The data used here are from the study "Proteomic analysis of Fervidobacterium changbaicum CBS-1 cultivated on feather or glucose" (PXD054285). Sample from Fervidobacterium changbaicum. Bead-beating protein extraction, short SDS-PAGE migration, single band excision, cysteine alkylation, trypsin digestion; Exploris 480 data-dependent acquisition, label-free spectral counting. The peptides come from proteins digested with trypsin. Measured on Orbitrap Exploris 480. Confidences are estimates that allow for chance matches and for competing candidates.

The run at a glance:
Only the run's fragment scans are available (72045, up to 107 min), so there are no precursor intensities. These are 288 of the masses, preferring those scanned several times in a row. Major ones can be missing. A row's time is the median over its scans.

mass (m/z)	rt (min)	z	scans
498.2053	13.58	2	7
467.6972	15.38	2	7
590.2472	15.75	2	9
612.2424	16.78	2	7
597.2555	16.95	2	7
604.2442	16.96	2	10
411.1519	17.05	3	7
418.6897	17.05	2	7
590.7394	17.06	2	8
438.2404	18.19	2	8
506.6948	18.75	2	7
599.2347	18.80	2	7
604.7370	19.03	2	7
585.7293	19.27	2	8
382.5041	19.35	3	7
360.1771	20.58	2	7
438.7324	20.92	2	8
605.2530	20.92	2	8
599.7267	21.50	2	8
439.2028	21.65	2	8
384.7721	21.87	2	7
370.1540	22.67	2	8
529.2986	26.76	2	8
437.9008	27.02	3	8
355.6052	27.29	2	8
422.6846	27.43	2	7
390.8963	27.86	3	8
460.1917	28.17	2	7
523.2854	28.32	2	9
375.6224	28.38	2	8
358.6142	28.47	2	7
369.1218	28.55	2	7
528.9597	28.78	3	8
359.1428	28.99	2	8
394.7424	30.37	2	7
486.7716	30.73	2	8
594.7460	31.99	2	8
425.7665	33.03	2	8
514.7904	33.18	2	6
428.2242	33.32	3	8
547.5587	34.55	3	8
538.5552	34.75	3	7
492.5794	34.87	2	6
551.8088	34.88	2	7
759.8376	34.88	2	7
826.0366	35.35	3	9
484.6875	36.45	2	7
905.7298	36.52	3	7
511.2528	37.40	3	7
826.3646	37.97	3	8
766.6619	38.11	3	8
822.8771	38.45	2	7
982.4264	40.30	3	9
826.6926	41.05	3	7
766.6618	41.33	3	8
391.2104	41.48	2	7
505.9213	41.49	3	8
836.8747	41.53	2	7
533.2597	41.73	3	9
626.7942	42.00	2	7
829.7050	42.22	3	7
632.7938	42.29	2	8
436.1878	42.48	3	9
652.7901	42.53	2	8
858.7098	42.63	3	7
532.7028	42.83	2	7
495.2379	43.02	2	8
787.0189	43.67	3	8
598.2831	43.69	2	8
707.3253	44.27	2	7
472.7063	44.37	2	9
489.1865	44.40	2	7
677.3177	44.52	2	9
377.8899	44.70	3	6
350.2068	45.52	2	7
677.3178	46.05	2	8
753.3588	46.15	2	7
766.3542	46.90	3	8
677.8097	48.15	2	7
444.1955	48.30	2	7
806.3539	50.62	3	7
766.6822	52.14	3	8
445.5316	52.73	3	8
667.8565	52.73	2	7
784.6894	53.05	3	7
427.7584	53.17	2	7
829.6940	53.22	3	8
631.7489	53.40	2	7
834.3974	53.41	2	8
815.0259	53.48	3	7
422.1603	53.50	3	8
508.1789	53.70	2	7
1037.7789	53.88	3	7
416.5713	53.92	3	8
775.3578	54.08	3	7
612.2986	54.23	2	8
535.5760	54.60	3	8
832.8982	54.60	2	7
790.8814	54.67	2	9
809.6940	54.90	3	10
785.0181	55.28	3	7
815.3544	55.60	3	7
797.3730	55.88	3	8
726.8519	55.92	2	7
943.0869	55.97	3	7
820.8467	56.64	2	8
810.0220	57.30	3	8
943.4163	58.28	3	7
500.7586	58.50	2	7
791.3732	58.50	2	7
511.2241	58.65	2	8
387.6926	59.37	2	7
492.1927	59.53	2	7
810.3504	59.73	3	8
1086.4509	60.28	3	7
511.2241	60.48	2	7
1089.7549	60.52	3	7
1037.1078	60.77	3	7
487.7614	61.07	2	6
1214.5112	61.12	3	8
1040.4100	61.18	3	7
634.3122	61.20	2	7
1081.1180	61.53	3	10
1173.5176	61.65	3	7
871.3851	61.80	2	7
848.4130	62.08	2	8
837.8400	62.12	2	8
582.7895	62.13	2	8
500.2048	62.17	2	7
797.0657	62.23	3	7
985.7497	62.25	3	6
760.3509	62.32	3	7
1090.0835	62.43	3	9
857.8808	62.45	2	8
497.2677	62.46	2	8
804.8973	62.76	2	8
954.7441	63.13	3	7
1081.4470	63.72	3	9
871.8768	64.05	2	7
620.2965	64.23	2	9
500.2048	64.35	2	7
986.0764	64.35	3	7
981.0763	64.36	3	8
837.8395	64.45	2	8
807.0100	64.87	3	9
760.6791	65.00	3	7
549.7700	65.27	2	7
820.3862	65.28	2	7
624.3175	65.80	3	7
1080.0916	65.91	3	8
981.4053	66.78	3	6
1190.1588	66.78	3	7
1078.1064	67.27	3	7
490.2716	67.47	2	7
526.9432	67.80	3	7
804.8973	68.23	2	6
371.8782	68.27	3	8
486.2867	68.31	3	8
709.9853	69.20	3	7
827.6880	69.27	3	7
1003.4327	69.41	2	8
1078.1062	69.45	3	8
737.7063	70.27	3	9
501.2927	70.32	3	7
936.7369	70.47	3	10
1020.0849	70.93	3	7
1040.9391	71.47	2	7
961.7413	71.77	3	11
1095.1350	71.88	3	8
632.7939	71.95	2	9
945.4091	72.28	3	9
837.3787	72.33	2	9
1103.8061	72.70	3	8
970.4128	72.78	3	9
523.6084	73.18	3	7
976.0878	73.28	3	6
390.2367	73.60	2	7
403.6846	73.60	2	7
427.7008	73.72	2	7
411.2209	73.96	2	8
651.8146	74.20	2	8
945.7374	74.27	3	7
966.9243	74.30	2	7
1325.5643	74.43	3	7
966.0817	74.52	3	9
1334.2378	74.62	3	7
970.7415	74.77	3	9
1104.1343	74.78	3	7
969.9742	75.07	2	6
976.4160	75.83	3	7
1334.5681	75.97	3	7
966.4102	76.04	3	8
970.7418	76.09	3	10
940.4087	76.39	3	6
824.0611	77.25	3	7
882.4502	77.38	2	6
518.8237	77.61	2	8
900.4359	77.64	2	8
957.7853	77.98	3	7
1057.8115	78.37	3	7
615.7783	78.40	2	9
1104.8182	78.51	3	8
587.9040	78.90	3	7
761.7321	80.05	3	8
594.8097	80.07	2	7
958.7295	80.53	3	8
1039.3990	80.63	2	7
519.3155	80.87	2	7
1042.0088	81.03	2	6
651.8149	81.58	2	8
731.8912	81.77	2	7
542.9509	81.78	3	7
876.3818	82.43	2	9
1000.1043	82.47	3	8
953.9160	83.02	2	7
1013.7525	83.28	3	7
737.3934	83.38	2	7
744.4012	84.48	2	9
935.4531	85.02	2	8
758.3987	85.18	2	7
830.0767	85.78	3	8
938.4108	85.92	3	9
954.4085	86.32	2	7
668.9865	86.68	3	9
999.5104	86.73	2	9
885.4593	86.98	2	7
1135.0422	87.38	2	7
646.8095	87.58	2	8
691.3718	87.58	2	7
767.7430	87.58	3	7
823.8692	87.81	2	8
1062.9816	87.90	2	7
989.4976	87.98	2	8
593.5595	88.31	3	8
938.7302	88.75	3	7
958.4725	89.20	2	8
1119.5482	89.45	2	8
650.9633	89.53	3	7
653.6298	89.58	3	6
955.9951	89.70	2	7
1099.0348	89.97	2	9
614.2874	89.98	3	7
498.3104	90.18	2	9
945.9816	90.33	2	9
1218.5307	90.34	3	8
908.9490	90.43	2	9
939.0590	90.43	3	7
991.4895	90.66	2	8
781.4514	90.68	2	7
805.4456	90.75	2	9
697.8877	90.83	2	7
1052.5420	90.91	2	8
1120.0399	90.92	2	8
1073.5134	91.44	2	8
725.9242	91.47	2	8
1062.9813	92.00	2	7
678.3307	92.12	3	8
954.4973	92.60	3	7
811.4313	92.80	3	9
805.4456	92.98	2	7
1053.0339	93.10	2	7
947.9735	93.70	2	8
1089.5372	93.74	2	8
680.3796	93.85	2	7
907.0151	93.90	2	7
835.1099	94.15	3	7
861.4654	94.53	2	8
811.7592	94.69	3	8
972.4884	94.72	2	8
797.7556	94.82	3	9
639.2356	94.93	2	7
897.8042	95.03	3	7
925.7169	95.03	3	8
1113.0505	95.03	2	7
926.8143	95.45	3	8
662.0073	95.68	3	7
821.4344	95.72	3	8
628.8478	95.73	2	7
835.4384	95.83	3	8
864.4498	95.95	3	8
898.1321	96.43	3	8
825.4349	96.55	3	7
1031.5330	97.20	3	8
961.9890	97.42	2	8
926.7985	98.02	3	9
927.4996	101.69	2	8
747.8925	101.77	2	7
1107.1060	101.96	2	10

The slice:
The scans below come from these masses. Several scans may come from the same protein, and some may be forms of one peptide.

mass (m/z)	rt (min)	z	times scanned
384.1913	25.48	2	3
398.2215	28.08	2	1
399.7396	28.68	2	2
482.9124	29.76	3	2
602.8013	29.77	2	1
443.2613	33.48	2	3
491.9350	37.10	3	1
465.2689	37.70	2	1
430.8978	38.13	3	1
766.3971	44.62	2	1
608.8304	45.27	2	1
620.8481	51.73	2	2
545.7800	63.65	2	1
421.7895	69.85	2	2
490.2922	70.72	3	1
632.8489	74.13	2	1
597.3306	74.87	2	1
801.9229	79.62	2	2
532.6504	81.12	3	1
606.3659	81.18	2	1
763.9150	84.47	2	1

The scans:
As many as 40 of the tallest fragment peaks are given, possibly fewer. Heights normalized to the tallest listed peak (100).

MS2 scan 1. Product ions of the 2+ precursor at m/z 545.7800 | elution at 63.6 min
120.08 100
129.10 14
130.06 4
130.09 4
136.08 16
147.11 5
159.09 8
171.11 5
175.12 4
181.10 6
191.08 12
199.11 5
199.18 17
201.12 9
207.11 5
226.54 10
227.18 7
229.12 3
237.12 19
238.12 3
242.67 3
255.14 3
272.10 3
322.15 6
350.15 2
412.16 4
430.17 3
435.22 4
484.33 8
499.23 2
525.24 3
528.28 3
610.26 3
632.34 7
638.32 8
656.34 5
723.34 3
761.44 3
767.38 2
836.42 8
Suggested sequence: ILGGGGGGSPTFA (65%)
Source protein: Alanine--tRNA ligase (alaS, A0AAE5XBR6), if the peptide is right
Labelled peaks:
ion	m/z
y2 +FA	237.12
y4 +PT	435.22
b2 +IL	227.18
b9	656.34
b9-18	638.32
b11-18	836.42
a2	199.18
int LG	171.11
int PT-18	181.10
int PT	199.11
immonium F	120.08

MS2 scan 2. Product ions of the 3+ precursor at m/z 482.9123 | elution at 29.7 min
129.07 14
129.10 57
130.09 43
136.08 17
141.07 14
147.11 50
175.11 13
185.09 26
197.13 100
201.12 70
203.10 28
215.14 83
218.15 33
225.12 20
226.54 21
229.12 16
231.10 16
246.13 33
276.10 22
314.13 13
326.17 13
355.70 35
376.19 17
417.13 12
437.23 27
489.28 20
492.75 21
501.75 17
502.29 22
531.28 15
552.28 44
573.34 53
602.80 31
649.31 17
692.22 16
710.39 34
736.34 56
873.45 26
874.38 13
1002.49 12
Suggested sequence: ELTTEYHAGNIAK (99%)
Source protein: Alanine--tRNA ligase (alaS, A0AAE5XBR6)
Labelled peaks:
ion	m/z
y1 +K	147.11
y2 +A	218.15
y5 +GNI	502.29
y6 +A	573.34
y7 +H	710.39
y7^2	355.70
y8 +Y	873.45
y8^2	437.23
y9 +E	1002.49
y9^2	501.75
y10^2 +T	552.28
y11^2 +T	602.80
b7	874.38
y1-18	129.10
y1-17	130.09
y2-17	201.12
y9-18^2	492.75
b2-18	225.12
b3-18	326.17
a2	215.14
int AG	129.07
int TT-28	175.11
int TT-18	185.09
int TT	203.10
int TE	231.10
immonium Y	136.08

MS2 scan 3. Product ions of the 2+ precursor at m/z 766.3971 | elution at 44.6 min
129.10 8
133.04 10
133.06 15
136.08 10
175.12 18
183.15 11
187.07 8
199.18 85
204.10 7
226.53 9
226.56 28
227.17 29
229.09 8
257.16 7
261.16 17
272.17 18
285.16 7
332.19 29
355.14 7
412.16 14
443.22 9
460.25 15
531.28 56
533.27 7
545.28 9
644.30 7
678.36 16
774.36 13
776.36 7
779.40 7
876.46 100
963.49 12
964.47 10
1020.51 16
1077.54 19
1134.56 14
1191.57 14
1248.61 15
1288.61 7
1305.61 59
Suggested sequence: ILGGGGGGSPTFAQAGGK (99%)
Source protein: Alanine--tRNA ligase (alaS, A0AAE5XBR6)
Labelled peaks:
ion	m/z
y3 +GGK	261.16
y4 +A	332.19
y5 +Q	460.25
y7 +FA	678.36
y8 +T	779.40
y9 +P	876.46
y10 +S	963.49
y11 +G	1020.51
y12 +G	1077.54
y13 +G	1134.56
y14 +G	1191.57
y15 +G	1248.61
y16 +G	1305.61
b2 +IL	227.17
y1-18	129.10
y5-17	443.22
y16-17	1288.61
y16-18^2	644.30
a2	199.18
int GGGG	229.09
int LGGG	285.16

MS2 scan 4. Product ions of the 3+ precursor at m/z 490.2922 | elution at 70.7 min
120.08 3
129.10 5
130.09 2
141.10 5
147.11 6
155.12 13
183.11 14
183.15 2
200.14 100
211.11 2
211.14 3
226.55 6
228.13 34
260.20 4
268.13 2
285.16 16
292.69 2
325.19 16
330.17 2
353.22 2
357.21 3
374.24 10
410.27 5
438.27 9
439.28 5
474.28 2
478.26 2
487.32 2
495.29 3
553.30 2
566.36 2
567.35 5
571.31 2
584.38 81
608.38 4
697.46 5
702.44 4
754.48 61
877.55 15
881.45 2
Suggested sequence: EKLEAPVSELLLK (90%)
Source protein: Alanine--tRNA ligase (alaS, A0AAE5XBR6)
Labelled peaks:
ion	m/z
y1 +K	147.11
y2 +L	260.20
y6	702.44
b5	571.31
y1-18	129.10
y1-17	130.09
b3-18	353.22
b5-18	553.30

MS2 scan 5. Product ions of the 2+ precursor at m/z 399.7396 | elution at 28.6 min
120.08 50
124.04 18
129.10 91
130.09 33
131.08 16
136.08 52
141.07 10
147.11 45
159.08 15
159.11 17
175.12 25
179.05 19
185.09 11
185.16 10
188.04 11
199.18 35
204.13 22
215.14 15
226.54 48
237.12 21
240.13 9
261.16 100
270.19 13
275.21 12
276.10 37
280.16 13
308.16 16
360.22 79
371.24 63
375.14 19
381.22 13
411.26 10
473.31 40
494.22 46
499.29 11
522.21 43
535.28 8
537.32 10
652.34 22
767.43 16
Suggested sequence: VPELVGGK (99%)
Source protein: ABC transporter permease (CBS1_08980, A0AAE5XDV5)
Labelled peaks:
ion	m/z
y1 +K	147.11
y2 +G	204.13
y3 +G	261.16
y4 +V	360.22
y5 +L	473.31
y1-18	129.10
y1-17	130.09
b3-18	308.16

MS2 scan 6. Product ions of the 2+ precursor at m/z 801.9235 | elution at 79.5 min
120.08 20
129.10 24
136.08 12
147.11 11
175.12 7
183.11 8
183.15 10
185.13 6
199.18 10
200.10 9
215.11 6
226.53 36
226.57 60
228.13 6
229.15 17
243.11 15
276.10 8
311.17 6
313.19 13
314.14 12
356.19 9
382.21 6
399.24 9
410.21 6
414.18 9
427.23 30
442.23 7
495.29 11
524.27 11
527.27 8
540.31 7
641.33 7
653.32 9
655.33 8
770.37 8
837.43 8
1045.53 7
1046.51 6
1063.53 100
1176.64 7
Suggested sequence: IAQNIPEAIETFEK (99%)
Source protein: Alanine--tRNA ligase (alaS, A0AAE5XBR6)
Labelled peaks:
ion	m/z
y1 +K	147.11
y4 +TFE	524.27
y5 +E	653.32
y9	1063.53
b2 +IA	185.13
b3 +Q	313.19
b4 +N	427.23
b5 +I	540.31
y1-18	129.10
y9-18	1045.53
y9-17	1046.51
b4-17	410.21
a4	399.24
int AQ	200.10
int QN-28	215.11
int NI	228.13
int QN	243.11
int AQN	314.14
int QNI	356.19
immonium F	120.08

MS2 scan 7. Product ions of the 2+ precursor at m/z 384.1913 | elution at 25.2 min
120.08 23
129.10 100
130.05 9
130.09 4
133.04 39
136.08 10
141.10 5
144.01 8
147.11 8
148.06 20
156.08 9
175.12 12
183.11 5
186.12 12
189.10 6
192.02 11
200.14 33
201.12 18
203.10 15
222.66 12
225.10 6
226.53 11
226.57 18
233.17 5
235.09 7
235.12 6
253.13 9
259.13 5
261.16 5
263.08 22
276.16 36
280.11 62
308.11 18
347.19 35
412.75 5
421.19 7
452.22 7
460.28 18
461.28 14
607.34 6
Suggested sequence: no confident match

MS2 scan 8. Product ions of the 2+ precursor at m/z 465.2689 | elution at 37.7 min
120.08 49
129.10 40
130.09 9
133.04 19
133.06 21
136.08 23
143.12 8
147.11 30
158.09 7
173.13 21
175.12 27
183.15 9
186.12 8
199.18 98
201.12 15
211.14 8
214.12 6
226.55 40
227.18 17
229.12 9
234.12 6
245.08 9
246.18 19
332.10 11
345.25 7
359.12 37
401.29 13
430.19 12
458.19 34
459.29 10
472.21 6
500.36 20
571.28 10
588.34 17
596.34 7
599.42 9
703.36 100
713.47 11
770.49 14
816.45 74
Suggested sequence: ILDENVVK (99%)
Labelled peaks:
ion	m/z
y1 +K	147.11
y2 +V	246.18
y3 +V	345.25
y4 +N	459.29
y5 +E	588.34
y6 +D	703.36
y7 +L	816.45
b2 +IL	227.18
y1-18	129.10
y1-17	130.09
a2	199.18
int NV-28	186.12
int LD-28	201.12
int NV	214.12
int LD	229.12
int DE	245.08
int DEN	359.12
int DENV	458.19
int LDEN	472.21

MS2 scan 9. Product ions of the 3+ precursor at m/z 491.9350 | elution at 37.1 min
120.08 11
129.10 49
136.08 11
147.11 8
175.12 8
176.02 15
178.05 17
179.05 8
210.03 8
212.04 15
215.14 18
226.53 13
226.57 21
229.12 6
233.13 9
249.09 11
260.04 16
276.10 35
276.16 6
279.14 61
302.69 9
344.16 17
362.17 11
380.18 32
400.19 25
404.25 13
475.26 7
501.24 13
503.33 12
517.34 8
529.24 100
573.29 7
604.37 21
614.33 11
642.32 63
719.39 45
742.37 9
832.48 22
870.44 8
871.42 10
Suggested sequence: RQDEILDSLKEK (99%)
Source protein: Alanine--tRNA ligase (alaS, A0AAE5XBR6)
Labelled peaks:
ion	m/z
y1 +K	147.11
y2 +E	276.16
y3 +K	404.25
y4 +L	517.34
y5 +S	604.37
y5^2	302.69
y6 +D	719.39
y7 +L	832.48
b3 +RQD	400.19
b4 +E	529.24
b5 +I	642.32
b7 +LD	870.44
y1-18	129.10
a4	501.24
int LD	229.12

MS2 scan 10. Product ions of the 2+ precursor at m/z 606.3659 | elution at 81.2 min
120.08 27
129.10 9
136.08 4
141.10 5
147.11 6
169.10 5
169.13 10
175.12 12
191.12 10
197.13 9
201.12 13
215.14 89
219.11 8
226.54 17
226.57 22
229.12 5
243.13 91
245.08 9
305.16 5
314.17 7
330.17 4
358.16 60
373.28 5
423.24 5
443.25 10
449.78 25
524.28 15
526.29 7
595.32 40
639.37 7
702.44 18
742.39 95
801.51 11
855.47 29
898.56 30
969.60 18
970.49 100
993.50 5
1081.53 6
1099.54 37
Compared with scan 4, this peptide measures about 257.14 Da lighter. The peaks in common include scan 4's y1 and y6. Moved by the same mass: scan 4's b5 to 314.17 (b3 here).
Suggested sequence: LEAPVSELLLK (99%)
Source protein: Alanine--tRNA ligase (alaS, A0AAE5XBR6)
Labelled peaks:
ion	m/z
y1 +K	147.11
y3 +LL	373.28
y6 +SEL	702.44
y7 +V	801.51
y8 +P	898.56
y8^2	449.78
y9 +A	969.60
b2 +LE	243.13
b3 +A	314.17
y1-18	129.10
a2	215.14
int SEL	330.17
int SELL	443.25
int PVSEL	526.29
int PVSELL	639.37
Probable second peptide in the scan: IEDIFATTFR [z=2] - y1 175.12, b3 358.16, y3 423.24, y4 524.28, y5 595.32, y6 742.39, y7 855.47, y8 970.49, y9 1099.54

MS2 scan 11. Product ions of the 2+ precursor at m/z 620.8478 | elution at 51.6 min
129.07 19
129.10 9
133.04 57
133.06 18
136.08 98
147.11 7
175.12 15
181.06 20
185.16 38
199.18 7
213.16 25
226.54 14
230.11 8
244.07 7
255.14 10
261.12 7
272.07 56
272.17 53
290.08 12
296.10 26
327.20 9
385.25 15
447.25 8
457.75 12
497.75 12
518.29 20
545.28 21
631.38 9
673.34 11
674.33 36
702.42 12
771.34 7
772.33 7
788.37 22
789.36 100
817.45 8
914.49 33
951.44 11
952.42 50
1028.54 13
Suggested sequence: LVNPDAIASNVK (99%)
Source protein: Alanine--tRNA ligase (alaS, A0AAE5XBR6)
Labelled peaks:
ion	m/z
y1 +K	147.11
y4 +SNV	447.25
y5 +A	518.29
y6 +I	631.38
y7 +A	702.42
y8 +D	817.45
y9 +P	914.49
y9^2	457.75
y10 +N	1028.54
b2 +LV	213.16
b3 +N	327.20
y1-18	129.10
a2	185.16

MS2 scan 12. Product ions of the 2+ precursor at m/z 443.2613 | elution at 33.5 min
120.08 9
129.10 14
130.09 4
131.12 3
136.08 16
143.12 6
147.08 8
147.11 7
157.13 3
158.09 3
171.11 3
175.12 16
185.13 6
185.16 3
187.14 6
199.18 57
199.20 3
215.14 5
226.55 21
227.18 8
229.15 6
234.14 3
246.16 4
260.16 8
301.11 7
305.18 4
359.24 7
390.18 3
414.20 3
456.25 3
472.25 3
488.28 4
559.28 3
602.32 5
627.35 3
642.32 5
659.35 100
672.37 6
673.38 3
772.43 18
Suggested sequence: LIGNEIAR (99%)
Source protein: ABC transporter permease (CBS1_08980, A0AAE5XDV5)
Labelled peaks:
ion	m/z
y1 +R	175.12
y2 +A	246.16
y3 +I	359.24
y4 +E	488.28
y5 +N	602.32
y6 +G	659.35
y7 +I	772.43
b2 +LI	227.18
y1-17	158.09
y6-17	642.32
a2	199.18
int IG-28	143.12
int IA-28	157.13
int IG	171.11
int IA	185.13
int GNE	301.11
int IGNE	414.20

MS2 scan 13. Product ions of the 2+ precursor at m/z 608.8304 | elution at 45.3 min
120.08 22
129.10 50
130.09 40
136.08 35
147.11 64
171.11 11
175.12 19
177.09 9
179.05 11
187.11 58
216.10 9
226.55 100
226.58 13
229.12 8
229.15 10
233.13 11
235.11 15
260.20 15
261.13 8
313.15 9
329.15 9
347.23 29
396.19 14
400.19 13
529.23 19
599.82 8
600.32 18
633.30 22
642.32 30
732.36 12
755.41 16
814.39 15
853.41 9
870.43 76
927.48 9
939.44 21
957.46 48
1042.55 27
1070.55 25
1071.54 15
Relative to scan 9, the neutral mass is about 257.14 Da lighter. Shared peaks include scan 9's b3, b4, b5, b7 and y1. Moved by the same mass: scan 9's y4 to 260.20 (y2 here), y5 to 347.23 (y3 here).
Suggested sequence: RQDEILDSLK (99%)
Source protein: Alanine--tRNA ligase (alaS, A0AAE5XBR6)
Labelled peaks:
ion	m/z
y1 +K	147.11
y2 +L	260.20
y3 +S	347.23
b3 +RQD	400.19
b4 +E	529.23
b5 +I	642.32
b6 +L	755.41
b7 +D	870.43
b8 +S	957.46
b9 +L	1070.55
y1-18	129.10
y1-17	130.09
y9-18	1042.55
b5-17^2	313.15
b7-17	853.41
b8-18	939.44
precursor-18^2	599.82
precursor-17^2	600.32
int LD	229.12

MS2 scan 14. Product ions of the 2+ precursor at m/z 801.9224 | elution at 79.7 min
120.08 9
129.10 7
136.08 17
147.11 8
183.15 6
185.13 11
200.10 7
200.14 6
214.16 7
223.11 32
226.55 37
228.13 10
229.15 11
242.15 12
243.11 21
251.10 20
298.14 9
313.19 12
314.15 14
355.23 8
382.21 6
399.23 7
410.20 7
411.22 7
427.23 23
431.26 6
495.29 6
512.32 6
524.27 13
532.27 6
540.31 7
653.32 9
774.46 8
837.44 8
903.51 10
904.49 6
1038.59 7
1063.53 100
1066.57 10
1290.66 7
Same precursor as scan 6 and at about the same time. Shared peaks include that scan's b2, b3, b4, b5, y1, y4, y5 and y9.
Suggested sequence: IAQNIPEAIETFEK (99%)
Source protein: Alanine--tRNA ligase (alaS, A0AAE5XBR6)
Labelled peaks:
ion	m/z
y1 +K	147.11
y4 +TFE	524.27
y5 +E	653.32
y9	1063.53
y9^2	532.27
y11 +NI	1290.66
b2 +IA	185.13
b3 +Q	313.19
b4 +N	427.23
b5 +I	540.31
b8 +PEA	837.44
y1-18	129.10
b4-17	410.20
a4	399.23
a5	512.32
int AQ	200.10
int NI-28	200.14
int NI	228.13
int QN	243.11
int PEA	298.14
int AQN	314.15
int IPEA	411.22
immonium F	120.08

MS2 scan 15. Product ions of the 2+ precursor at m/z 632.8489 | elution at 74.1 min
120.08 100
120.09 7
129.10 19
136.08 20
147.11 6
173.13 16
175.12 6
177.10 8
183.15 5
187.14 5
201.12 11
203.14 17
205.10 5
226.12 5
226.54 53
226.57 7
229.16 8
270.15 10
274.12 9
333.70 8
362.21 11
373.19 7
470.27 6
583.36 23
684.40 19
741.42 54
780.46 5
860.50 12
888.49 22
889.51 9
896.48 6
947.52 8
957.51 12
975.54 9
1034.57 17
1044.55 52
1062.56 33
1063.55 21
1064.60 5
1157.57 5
Suggested sequence: RIEAITGFSSLA (99%)
Source protein: Alanine--tRNA ligase (alaS, A0AAE5XBR6)
Labelled peaks:
ion	m/z
y2 +LA	203.14
b4	470.27
b5 +I	583.36
b6 +T	684.40
b7 +G	741.42
b8 +F	888.49
b9 +S	975.54
b10 +S	1062.56
b6-18^2	333.70
b7-18^2	362.21
b9-18	957.51
b10-18	1044.55
a8	860.50
a10	1034.57
int SL-28	173.13
int GF-28	177.10
int SL	201.12
int GF	205.10
immonium F	120.08

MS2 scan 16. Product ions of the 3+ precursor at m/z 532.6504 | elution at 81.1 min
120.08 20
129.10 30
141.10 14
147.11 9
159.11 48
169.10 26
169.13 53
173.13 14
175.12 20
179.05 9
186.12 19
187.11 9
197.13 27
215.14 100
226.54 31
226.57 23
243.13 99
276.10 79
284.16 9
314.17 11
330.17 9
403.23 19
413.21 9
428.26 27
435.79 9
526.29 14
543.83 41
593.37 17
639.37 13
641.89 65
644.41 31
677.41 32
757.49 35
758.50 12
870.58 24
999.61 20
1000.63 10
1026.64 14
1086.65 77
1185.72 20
Against scan 10, the neutral mass is about 384.21 Da heavier. Shared peaks include scan 10's b2 and b3. Moved by the same mass, divided by the ion's charge: that scan's y3 to 757.49 (y6 here), y6 to 1086.65 (y9 here), y7 to 1185.72 (y10 here), y8^2 to 641.89 (y11^2 here).
Suggested sequence: LEAPVSELLLKVER (99%)
Source protein: Alanine--tRNA ligase (alaS, A0AAE5XBR6)
Labelled peaks:
ion	m/z
y1 +R	175.12
y3 +VE	403.23
y5 +LK	644.41
y6 +L	757.49
y7 +L	870.58
y7^2	435.79
y8 +E	999.61
y9 +S	1086.65
y9^2	543.83
y10 +V	1185.72
y10^2	593.37
y11^2 +P	641.89
y11^3	428.26
y12^2 +A	677.41
b2 +LE	243.13
b3 +A	314.17
a2	215.14
int AP-28	141.10
int VS-28	159.11
int AP	169.10
int PV-28	169.13
int VS	187.11
int PV	197.13
int PVS	284.16
int SEL	330.17
int PVSELL	639.37

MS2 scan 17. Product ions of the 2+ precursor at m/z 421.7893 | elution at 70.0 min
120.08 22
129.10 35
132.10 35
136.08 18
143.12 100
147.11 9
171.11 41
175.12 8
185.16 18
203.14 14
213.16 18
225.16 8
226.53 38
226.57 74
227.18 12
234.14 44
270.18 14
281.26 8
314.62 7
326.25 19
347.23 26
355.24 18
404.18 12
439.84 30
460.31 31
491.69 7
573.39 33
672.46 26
Suggested sequence: GLVLLISK (45%); alternatively GIVLLISK (45%)
The I/L forms fit the peaks equally well.
Source protein: Alanine--tRNA ligase (alaS, A0AAE5XBR6)
Labelled peaks, assuming the first:
ion	m/z
y1 +K	147.11
y2 +S	234.14
y3 +I	347.23
y4 +L	460.31
y5 +L	573.39
y6 +V	672.46
b2 +GL	171.11
b3 +V	270.18
y1-18	129.10
a2	143.12
int LV-28	185.16
int LV	213.16
int LL	227.18
int LVL	326.25

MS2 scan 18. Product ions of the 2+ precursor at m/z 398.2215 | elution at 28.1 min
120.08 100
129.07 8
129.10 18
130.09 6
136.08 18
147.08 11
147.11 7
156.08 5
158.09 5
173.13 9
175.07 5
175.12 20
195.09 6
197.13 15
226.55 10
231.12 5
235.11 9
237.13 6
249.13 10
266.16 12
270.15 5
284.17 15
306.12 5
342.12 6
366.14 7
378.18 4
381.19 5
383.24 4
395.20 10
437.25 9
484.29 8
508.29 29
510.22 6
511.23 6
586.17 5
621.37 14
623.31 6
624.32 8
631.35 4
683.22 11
Suggested sequence: SSLAYVR (95%)
Source protein: Alanine--tRNA ligase (alaS, A0AAE5XBR6)
Labelled peaks:
ion	m/z
y1 +R	175.12
y3 +YV	437.25
y4 +A	508.29
y5 +L	621.37
b2 +SS	175.07
y1-17	158.09
b3-18	270.15
a2	147.08
immonium Y	136.08

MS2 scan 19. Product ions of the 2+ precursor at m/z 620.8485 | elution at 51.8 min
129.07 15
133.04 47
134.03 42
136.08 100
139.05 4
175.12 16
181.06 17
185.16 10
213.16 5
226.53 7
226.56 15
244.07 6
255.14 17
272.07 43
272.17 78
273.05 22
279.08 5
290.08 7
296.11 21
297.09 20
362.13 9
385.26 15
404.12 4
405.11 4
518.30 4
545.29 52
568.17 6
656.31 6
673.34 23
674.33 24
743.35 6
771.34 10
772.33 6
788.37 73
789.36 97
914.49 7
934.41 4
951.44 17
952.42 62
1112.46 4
The same precursor as scan 11 and at about the same time. Shared peaks include scan 11's b2, y5 and y9.
Suggested sequence: LVNPDAIASNVK (90%)
Source protein: Alanine--tRNA ligase (alaS, A0AAE5XBR6)
Labelled peaks:
ion	m/z
y5	518.30
y9	914.49
b2 +LV	213.16
a2	185.16

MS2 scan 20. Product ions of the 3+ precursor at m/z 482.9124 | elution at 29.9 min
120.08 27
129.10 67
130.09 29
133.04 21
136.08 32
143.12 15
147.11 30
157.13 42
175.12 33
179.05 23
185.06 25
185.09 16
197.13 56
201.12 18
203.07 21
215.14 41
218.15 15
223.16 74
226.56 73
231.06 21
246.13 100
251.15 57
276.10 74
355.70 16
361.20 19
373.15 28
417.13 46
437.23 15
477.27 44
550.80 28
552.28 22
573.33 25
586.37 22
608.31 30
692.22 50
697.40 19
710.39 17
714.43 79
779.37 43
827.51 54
The same precursor as scan 2 and at about the same time. The peaks in common include that scan's y1, y2, y6, y7, y7^2, y8^2 and y10^2.
Suggested sequence: ELTTEYHAGNIAK (99%)
Source protein: Alanine--tRNA ligase (alaS, A0AAE5XBR6)
Labelled peaks:
ion	m/z
y1 +K	147.11
y2 +A	218.15
y6	573.33
y7 +H	710.39
y7^2	355.70
y8^2 +Y	437.23
y10^2 +TE	552.28
y1-18	129.10
y1-17	130.09
y2-17	201.12
a2	215.14
immonium Y	136.08

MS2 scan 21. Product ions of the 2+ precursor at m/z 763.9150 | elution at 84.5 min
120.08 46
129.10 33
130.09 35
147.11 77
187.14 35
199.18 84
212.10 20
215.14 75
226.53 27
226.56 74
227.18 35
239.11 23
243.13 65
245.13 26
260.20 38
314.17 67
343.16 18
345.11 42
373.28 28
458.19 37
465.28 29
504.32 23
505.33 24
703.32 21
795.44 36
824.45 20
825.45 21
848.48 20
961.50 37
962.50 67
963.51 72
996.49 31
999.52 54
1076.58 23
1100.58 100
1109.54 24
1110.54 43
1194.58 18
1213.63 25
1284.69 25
Suggested sequence: IEAITGFSSLAYVR (90%)
Source protein: Alanine--tRNA ligase (alaS, A0AAE5XBR6)
Labelled peaks:
ion	m/z
y7	795.44
y9 +GF	999.52
y10 +T	1100.58
y12 +AI	1284.69
b2 +IE	243.13
b3 +A	314.17
a2	215.14
immonium F	120.08

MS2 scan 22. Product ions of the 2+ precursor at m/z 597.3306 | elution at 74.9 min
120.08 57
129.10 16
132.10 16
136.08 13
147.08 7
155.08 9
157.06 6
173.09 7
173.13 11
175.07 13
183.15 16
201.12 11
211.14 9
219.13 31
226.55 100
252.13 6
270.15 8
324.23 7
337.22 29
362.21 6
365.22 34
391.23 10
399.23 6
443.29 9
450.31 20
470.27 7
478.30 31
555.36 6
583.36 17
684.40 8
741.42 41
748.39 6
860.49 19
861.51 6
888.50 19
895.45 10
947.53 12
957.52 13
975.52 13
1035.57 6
Compared with scan 15, the neutral mass is about 71.04 Da lighter. Recurring here: scan 15's b4, b5, b6, b7, b8 and b9. Moved by the same mass: scan 15's y2 to 132.10 (y1 here).
Suggested sequence: RIEAITGFSSL (99%)
Source protein: Alanine--tRNA ligase (alaS, A0AAE5XBR6)
Labelled peaks:
ion	m/z
y1 +L	132.10
y2 +S	219.13
b3 +RIE	399.23
b4 +A	470.27
b5 +I	583.36
b6 +T	684.40
b7 +G	741.42
b8 +F	888.50
b9 +S	975.52
y2-18	201.12
b7-18^2	362.21
b9-18	957.52
a5	555.36
a9	947.53
immonium F	120.08

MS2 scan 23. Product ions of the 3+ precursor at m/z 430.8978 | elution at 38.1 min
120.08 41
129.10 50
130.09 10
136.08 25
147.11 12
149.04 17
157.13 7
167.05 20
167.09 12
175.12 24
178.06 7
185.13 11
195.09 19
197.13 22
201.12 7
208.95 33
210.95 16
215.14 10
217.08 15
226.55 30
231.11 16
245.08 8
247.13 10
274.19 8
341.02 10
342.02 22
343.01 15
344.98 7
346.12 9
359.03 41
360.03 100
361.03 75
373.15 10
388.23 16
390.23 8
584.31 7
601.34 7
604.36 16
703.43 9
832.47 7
Suggested sequence: ELTDEVSEKIK (90%)
Source protein: Alanine--tRNA ligase (alaS, A0AAE5XBR6)
Labelled peaks:
ion	m/z
y1 +K	147.11
y5	604.36
y6 +V	703.43
y7 +E	832.47
y1-18	129.10
y1-17	130.09
a2	215.14

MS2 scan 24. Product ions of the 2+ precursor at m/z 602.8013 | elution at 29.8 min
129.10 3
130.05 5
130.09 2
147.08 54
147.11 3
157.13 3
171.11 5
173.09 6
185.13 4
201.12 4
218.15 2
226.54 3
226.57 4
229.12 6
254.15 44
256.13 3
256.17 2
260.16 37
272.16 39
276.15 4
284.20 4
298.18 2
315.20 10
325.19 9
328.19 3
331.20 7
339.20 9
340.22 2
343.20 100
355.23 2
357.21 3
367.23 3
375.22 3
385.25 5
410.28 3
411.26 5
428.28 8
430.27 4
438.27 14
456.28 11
Suggested sequence: unknown

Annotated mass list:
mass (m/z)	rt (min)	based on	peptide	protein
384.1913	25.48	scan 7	unassigned	-
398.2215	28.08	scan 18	SSLAYVR	alaS
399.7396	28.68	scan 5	VPELVGGK	ABC transporter permease (A0AAE5XDV5)
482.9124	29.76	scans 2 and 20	ELTTEYHAGNIAK	alaS
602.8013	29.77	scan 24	unassigned	-
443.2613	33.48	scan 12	LIGNEIAR	ABC transporter permease (A0AAE5XDV5)
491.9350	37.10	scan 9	RQDEILDSLKEK	alaS
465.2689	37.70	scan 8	ILDENVVK	-
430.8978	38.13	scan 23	ELTDEVSEKIK	alaS
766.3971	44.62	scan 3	ILGGGGGGSPTFAQAGGK	alaS
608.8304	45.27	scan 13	RQDEILDSLK	alaS
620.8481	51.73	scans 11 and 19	LVNPDAIASNVK	alaS
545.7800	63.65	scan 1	ILGGGGGGSPTFA (uncertain)	alaS, if the peptide is right
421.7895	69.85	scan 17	GLVLLISK (I or L uncertain)	alaS
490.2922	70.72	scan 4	EKLEAPVSELLLK	alaS
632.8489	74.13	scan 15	RIEAITGFSSLA	alaS
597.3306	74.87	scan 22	RIEAITGFSSL	alaS
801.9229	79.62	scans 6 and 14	IAQNIPEAIETFEK	alaS
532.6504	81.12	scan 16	LEAPVSELLLKVER	alaS
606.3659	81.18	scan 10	LEAPVSELLLK	alaS
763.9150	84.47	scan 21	IEAITGFSSLAYVR	alaS

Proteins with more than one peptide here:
- Scans 2, 3, 4, 6, 9, 10, 11, 13, 14, 15, 16, 17, 18, 19, 20, 21, 22 and 23: 15 peptides of Alanine--tRNA ligase (alaS, A0AAE5XBR6). These scans cover residues 688-728, 747-758, 780-798, 812-824 and 829-860 of its 867 residues. Scan 1 may belong here too.
- Scans 5 and 12: 2 peptides of ABC transporter permease (CBS1_08980, A0AAE5XDV5). These scans cover residues 219-226 and 230-237 of its 276 residues.